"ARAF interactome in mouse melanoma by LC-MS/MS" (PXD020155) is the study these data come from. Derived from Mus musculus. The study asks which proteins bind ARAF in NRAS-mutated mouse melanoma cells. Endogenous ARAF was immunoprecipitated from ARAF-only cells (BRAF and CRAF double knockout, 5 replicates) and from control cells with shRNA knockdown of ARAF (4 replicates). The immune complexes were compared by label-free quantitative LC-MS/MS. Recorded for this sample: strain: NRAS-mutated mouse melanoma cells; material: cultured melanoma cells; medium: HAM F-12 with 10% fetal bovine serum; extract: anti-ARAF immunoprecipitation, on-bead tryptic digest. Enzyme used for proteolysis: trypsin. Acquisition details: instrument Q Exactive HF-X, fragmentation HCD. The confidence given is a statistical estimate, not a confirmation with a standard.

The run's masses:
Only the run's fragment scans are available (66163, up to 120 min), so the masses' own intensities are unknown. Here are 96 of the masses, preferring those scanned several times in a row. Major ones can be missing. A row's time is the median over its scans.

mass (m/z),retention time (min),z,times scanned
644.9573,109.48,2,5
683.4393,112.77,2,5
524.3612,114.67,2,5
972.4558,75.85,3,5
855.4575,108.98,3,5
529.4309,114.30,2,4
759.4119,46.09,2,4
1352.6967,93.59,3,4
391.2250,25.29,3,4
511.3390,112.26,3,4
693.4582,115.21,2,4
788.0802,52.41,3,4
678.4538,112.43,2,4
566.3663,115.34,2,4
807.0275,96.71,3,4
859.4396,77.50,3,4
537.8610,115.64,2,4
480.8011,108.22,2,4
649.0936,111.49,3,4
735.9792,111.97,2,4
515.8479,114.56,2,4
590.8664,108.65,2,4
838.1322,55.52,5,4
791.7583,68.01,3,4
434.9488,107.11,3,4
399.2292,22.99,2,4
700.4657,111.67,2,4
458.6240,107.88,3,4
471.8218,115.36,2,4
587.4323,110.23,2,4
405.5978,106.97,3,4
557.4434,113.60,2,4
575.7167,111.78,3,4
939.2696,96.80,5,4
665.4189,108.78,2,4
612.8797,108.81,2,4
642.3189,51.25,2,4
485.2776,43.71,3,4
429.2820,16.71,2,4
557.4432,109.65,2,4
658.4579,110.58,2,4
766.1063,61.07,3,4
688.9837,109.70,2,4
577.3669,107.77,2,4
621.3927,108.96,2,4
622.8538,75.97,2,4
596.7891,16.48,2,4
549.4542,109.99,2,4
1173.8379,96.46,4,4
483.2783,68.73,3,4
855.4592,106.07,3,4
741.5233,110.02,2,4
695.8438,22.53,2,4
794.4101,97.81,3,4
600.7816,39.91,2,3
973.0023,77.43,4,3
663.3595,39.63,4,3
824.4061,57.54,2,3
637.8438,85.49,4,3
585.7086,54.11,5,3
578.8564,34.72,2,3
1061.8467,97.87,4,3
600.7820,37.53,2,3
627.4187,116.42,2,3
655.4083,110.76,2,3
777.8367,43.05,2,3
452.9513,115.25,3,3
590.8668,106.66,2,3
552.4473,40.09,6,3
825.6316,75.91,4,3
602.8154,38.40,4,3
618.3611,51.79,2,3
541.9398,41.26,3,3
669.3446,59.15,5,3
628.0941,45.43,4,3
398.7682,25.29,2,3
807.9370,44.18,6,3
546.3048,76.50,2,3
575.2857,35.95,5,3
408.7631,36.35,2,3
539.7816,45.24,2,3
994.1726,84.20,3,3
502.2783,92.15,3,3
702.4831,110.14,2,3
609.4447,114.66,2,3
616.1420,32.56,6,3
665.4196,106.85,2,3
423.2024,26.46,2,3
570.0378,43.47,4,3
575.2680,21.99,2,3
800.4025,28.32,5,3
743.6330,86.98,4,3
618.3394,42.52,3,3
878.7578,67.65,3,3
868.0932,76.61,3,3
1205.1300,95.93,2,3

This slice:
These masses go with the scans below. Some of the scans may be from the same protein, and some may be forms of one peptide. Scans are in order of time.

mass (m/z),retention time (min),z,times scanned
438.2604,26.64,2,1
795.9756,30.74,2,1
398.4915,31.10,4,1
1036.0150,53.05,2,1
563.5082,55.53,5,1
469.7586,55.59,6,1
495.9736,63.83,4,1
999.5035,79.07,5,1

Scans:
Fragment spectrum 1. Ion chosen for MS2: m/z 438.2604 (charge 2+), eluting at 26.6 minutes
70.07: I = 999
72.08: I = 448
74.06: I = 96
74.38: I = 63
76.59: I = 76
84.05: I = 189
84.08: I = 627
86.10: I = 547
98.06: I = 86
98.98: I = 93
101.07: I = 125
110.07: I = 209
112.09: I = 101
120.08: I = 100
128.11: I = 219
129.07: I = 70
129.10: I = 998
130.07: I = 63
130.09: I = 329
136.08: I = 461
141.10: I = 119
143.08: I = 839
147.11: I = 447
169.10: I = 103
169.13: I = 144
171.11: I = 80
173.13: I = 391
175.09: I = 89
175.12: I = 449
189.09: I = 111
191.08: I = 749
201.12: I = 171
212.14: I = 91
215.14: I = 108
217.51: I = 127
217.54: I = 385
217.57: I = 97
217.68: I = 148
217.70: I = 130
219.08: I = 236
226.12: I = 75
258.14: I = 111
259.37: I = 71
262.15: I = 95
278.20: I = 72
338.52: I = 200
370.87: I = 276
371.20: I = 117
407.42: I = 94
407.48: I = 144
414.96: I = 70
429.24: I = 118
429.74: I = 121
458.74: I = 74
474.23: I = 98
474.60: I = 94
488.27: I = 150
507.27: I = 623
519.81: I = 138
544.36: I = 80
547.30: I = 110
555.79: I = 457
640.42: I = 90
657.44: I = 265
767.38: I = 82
Putative IDs:
#1 SMLRLQK (0.85)
From: Large ribosomal subunit protein eL19 (Rpl19, P84099)
What each peak is:
129.10 y1-H2O
191.08 a2
84.08 imm(K-NH3)
86.10 imm(L/I)
147.11 y1
130.09 y1-NH3
657.44 y5
219.08 b2
84.05 imm(Q-NH3)
488.27 b4
101.07 imm(Q)
258.14 y2-NH3
112.09 imm(R-NH3)
640.42 y5-NH3
544.36 y4

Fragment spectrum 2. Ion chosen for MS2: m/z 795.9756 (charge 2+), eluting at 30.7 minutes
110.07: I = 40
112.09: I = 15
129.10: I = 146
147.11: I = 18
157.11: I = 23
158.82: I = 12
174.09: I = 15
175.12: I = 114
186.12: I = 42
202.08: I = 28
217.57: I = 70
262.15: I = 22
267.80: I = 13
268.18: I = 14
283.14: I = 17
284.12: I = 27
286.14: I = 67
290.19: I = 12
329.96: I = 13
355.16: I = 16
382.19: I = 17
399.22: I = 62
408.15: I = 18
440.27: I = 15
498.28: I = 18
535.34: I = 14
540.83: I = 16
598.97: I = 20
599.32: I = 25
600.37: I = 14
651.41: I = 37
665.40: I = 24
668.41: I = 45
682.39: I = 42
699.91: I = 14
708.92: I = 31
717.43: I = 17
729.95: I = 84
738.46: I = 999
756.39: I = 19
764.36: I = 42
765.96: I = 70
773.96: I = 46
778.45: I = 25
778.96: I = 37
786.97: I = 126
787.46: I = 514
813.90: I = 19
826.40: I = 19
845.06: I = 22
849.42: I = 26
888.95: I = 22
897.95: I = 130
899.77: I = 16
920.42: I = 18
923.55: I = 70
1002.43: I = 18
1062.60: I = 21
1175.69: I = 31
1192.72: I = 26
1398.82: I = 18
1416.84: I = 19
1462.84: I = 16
Putative IDs:
#1 DGLIIRKPVTVHSR (0.99)
From: Large ribosomal subunit protein eL19 (Rpl19, P84099)
What each peak is:
738.46 y13++
787.46 p-NH3++
786.97 p-H2O++
175.12 y1
729.95 y13-NH3++
923.55 y8
286.14 b3
399.22 y3
668.41 b6
110.07 imm(H)
708.92 b13++
1175.69 b11-NH3
1192.72 b11
599.32 y5
665.40 b12++
157.11 y1-H2O
262.15 y2
1062.60 y9-NH3
1416.84 b13
498.28 y4
1398.82 b13-H2O
382.19 y3-NH3
112.09 imm(R-NH3)
699.91 b13-H2O++

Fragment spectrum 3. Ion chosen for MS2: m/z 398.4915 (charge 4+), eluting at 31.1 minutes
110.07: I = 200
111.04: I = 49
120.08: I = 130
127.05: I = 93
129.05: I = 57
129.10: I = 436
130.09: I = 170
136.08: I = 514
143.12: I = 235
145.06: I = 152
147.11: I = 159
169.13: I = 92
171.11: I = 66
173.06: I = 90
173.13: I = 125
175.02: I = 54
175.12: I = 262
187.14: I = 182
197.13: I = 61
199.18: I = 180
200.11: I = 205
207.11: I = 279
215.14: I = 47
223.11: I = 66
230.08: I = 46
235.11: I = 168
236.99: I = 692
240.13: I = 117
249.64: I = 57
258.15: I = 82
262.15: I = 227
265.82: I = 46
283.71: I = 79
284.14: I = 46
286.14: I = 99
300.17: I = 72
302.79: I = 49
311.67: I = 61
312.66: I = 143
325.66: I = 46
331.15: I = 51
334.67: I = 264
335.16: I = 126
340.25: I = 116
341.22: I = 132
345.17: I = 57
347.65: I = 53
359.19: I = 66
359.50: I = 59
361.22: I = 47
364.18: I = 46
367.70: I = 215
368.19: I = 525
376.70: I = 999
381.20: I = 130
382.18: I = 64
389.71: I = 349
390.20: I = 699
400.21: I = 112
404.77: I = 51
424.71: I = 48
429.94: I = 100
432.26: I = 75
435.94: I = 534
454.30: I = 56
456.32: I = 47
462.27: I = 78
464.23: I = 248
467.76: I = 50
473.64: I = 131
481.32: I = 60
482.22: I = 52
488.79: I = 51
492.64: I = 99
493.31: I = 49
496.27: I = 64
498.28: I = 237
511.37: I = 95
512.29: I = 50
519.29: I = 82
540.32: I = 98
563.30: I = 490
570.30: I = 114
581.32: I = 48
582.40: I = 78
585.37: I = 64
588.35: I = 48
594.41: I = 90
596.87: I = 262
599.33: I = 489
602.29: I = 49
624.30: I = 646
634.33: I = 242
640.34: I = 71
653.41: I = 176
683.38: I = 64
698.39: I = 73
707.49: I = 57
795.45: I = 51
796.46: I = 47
The same neutral mass as scan 2, at another charge and at about the same time. Shared peaks include that scan's b3, y1, y2, y4 and y5.
Putative IDs:
#1 DGLIIRKPVTVHSR (0.99)
From: Large ribosomal subunit protein eL19 (Rpl19, P84099)
What each peak is:
435.94 y11+++
599.33 y5
389.71 y7-NH3++
596.87 b11++
175.12 y1
498.28 y4
262.15 y2
200.11 y3++
110.07 imm(H)
653.41 y11++
145.06 a2
473.64 y12+++
381.20 y3-H2O
286.14 b3
492.64 y13+++
540.32 y9++
511.37 int IIRK
173.06 b2
258.15 a3
462.27 y8++
698.39 y6
300.17 y5++
382.18 y3-NH3
481.32 int RKPV
249.64 y4++
795.45 y7
581.32 y5-H2O
265.82 y7+++

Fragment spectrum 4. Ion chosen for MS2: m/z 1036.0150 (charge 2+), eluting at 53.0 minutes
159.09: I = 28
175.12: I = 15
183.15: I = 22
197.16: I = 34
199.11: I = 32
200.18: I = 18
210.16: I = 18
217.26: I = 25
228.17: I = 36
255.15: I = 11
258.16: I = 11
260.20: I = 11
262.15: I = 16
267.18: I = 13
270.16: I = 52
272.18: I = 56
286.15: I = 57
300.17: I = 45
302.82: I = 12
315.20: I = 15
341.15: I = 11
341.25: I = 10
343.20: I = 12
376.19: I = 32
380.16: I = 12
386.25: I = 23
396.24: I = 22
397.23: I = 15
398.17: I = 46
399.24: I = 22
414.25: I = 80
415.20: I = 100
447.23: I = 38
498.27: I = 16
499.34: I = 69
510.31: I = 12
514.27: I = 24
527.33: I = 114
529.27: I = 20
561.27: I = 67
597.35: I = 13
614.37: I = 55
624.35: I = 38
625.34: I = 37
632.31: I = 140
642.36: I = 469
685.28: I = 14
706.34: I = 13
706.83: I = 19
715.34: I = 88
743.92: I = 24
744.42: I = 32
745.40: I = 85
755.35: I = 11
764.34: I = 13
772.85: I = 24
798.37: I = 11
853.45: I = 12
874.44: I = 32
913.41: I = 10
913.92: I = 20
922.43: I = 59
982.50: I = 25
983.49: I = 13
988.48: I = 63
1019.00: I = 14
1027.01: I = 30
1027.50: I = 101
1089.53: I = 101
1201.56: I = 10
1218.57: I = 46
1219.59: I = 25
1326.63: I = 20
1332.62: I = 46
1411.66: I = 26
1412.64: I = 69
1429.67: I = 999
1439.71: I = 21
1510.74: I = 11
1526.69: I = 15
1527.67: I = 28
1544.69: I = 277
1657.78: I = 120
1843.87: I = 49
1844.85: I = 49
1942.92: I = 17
Putative IDs:
#1 KVWLDPNETNEIANANSR (0.99)
From: Large ribosomal subunit protein eL19 (Rpl19, P84099)
What each peak is:
1429.67 y13
642.36 b5
1544.69 y14
632.31 y6
1657.78 y15
527.33 b4
1089.53 y10
1027.50 p-NH3++
415.20 int WLD
715.34 y13++
745.40 y7
414.25 b3
499.34 a4
1412.64 y13-NH3
561.27 y5
988.48 y9
922.43 y16++
286.15 int VW
272.18 int WL-CO
614.37 a5
1843.87 y16
1332.62 y12
1218.57 y11
300.17 int WL
447.23 y4
624.35 b5-H2O
625.34 b5-NH3
228.17 b2
874.44 y8
376.19 y3
1027.01 p-H2O++
1527.67 y14-NH3
159.09 imm(W)
1411.66 y13-H2O
982.50 b8
772.85 y14++
514.27 int VWLD
386.25 a3
396.24 b3-H2O
399.24 int VWL
1439.71 b12
1326.63 b11
913.92 y16-NH3++
706.83 y13-NH3++
210.16 b2-H2O
200.18 a2
1942.92 y17
262.15 y2
1526.69 y14-H2O
397.23 b3-NH3
175.12 y1
685.28 int PNETNE
764.34 y14-NH3++
706.34 y13-H2O++
510.31 b4-NH3
853.45 b7
341.15 int PNE
1510.74 b13
258.16 int VW-CO

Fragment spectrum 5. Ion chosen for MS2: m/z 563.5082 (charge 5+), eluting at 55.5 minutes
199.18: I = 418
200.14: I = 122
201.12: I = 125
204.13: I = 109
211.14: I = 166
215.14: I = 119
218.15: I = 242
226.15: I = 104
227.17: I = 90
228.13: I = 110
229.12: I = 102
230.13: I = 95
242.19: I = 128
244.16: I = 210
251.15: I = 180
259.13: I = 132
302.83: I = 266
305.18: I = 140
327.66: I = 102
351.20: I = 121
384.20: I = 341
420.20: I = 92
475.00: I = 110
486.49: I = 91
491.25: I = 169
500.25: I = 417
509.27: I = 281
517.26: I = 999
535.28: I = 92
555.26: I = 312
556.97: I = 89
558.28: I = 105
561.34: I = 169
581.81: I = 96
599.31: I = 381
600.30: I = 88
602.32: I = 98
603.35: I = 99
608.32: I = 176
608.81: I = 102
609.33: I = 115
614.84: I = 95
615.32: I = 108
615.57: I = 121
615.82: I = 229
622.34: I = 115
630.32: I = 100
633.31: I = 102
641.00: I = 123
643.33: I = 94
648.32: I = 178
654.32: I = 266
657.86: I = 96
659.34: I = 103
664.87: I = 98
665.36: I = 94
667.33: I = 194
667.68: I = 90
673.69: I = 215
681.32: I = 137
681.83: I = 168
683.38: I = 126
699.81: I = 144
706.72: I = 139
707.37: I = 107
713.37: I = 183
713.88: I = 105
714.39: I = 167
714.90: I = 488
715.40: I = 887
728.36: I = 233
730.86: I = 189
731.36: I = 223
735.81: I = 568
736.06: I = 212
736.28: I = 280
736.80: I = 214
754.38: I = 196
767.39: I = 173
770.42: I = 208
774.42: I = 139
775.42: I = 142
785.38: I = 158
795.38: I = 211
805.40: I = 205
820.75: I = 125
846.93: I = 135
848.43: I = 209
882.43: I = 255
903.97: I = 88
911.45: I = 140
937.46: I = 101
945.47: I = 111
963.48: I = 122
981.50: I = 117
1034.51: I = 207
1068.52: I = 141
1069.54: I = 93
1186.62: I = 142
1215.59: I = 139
Putative IDs:
#1 LLKPTWVNHNGKPIFSVDIHPDGTK (0.99)
From: Protein HIRA (Hira, Q61666)
What each peak is:
517.26 y5
199.18 a2
384.20 y7++
654.32 y6
882.43 y8
218.15 b4-NH3++
754.38 y20+++
713.37 y13++
767.39 y7
491.25 y9++
1186.62 b10-NH3
1068.52 y10
305.18 y3
1215.59 y11
259.13 y5++
963.48 y9-H2O
981.50 y9
622.34 b11-NH3++
659.34 y18+++
327.66 y6++
602.32 b10++
420.20 y4
227.17 b2
Likely interfering peptide: RDLDVEGTDEPIFGK, 3+, precursor 564.28. Ions: y2 204.13, b4 500.25, y5 561.34, b5 599.31, b7 785.38, y7 805.40

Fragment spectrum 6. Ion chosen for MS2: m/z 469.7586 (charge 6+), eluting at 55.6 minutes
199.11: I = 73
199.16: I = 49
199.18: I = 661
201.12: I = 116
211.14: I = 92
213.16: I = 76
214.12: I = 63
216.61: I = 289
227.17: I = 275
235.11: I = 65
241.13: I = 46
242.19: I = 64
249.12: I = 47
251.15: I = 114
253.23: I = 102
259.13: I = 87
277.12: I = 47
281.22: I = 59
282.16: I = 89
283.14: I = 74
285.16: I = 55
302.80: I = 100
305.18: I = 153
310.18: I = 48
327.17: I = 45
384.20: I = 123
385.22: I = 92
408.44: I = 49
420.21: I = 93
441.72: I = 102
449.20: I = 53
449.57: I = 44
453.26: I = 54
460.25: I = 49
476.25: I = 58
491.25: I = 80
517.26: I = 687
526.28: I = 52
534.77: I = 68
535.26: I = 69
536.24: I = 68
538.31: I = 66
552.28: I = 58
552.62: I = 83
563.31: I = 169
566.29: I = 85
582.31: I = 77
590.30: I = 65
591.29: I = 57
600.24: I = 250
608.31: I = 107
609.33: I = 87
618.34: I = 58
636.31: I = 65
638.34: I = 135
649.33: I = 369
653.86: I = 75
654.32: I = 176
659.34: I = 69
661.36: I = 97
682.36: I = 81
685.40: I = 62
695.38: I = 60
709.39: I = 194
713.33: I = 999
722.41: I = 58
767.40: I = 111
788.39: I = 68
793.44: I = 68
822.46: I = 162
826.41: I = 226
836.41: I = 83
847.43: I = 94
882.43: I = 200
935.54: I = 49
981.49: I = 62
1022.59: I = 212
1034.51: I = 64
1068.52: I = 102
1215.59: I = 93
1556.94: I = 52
The same neutral mass as scan 5, at another charge and at about the same time. Shared peaks include scan 5's y7, y7++, y8, y9, y9++, y10, y11 and y18+++.
Putative IDs:
#1 LLKPTWVNHNGKPIFSVDIHPDGTK (0.90)
From: Protein HIRA (Hira, Q61666)
What each peak is:
517.26 y5
199.18 a2
227.17 b2
882.43 y8
654.32 y6
305.18 y3
384.20 y7++
767.40 y7
608.31 y11++
441.72 y8++
1068.52 y10
420.21 y4
1215.59 y11
259.13 y5++
491.25 y9++
659.34 y18+++
534.77 y10++
636.31 y6-H2O
981.49 y9
722.41 b6-NH3
449.20 int FSVD
935.54 b8-NH3

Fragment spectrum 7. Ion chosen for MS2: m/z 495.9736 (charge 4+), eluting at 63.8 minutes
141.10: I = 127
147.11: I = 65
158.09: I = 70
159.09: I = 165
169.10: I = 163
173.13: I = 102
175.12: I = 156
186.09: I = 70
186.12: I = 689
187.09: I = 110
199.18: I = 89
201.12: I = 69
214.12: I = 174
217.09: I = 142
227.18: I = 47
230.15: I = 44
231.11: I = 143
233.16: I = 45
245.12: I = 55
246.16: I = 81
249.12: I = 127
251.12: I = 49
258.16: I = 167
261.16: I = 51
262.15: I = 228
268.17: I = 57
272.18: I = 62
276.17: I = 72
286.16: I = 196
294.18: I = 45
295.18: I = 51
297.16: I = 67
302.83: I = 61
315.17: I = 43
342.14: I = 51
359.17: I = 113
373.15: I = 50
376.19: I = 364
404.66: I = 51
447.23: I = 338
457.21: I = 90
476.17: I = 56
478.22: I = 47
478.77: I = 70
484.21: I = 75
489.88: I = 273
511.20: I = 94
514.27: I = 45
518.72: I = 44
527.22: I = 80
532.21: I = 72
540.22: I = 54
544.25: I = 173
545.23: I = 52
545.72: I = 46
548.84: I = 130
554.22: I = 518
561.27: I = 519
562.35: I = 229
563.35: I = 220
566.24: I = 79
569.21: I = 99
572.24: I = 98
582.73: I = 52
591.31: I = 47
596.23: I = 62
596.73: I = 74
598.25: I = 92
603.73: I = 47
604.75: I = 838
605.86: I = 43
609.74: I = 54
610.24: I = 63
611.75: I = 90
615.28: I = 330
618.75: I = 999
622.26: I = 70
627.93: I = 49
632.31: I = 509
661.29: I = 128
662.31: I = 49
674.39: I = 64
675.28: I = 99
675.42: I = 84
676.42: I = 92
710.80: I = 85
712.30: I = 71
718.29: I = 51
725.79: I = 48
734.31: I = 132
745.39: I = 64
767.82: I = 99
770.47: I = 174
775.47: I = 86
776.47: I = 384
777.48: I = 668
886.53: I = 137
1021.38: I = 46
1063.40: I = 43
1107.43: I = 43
Relative to scan 4, this peptide measures about 90.15 Da lighter. Shared peaks include that scan's y1, y2, y3, y4, y6 and y7.
Putative IDs:
#1 VWLDPNETNEIANANSR with a calcium ion in place of two protons (+37.947 Da) (unlocalised) (0.90)
From: Large ribosomal subunit protein eL19 (Rpl19, P84099)
What each peak is:
632.31 y6
376.19 y3
447.23 y4
615.28 y6-NH3
262.15 y2
286.16 b2
544.25 y5-NH3
258.16 a2
159.09 imm(W)
175.12 y1
734.31 y13++
359.17 y3-NH3
158.09 y1-NH3
745.39 y7
245.12 y2-NH3
725.79 y13-NH3++
514.27 b4

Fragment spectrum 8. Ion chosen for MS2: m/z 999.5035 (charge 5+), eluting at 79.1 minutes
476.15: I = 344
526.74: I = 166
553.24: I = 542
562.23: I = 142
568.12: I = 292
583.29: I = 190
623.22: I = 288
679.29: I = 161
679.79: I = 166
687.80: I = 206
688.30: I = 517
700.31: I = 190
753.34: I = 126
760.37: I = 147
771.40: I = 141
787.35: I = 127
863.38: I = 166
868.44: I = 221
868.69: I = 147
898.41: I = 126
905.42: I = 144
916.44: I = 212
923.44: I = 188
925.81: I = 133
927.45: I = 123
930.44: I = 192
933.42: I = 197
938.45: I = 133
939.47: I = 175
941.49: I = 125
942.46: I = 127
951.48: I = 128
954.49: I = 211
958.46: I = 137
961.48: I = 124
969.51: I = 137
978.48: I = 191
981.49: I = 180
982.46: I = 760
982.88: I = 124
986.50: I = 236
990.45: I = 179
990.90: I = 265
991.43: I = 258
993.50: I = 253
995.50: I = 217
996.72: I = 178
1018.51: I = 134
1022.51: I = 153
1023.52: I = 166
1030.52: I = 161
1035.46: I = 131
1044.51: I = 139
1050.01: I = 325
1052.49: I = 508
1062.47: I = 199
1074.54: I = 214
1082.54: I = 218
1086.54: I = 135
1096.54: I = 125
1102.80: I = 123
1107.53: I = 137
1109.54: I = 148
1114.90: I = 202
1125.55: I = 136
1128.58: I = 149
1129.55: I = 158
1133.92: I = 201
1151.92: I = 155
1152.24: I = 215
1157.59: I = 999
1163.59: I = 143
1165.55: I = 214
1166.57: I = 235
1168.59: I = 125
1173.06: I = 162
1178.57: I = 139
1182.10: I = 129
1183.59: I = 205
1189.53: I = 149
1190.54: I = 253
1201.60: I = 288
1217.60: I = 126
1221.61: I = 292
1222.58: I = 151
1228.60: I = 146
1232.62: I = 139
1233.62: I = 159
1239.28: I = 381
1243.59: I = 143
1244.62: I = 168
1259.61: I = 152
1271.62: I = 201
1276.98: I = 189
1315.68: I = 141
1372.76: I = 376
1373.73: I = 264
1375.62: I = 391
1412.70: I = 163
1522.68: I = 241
Putative IDs: not identified

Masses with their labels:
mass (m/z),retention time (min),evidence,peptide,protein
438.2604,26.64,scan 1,SMLRLQK,Rpl19
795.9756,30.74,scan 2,DGLIIRKPVTVHSR,Rpl19
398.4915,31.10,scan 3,DGLIIRKPVTVHSR,Rpl19
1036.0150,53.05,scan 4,KVWLDPNETNEIANANSR,Rpl19
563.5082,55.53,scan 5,LLKPTWVNHNGKPIFSVDIHPDGTK,Hira
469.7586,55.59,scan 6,LLKPTWVNHNGKPIFSVDIHPDGTK,Hira
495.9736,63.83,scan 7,VWLDPNETNEIANANSR with a calcium ion in place of two protons (+37.947 Da) (unlocalised),Rpl19
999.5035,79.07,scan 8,not assigned,-

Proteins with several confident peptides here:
- Scans 1, 2, 3, 4 and 7: 4 peptides of Large ribosomal subunit protein eL19 (Rpl19, P84099). These scans cover residues 2-8, 21-38 and 47-60 of its 196 residues.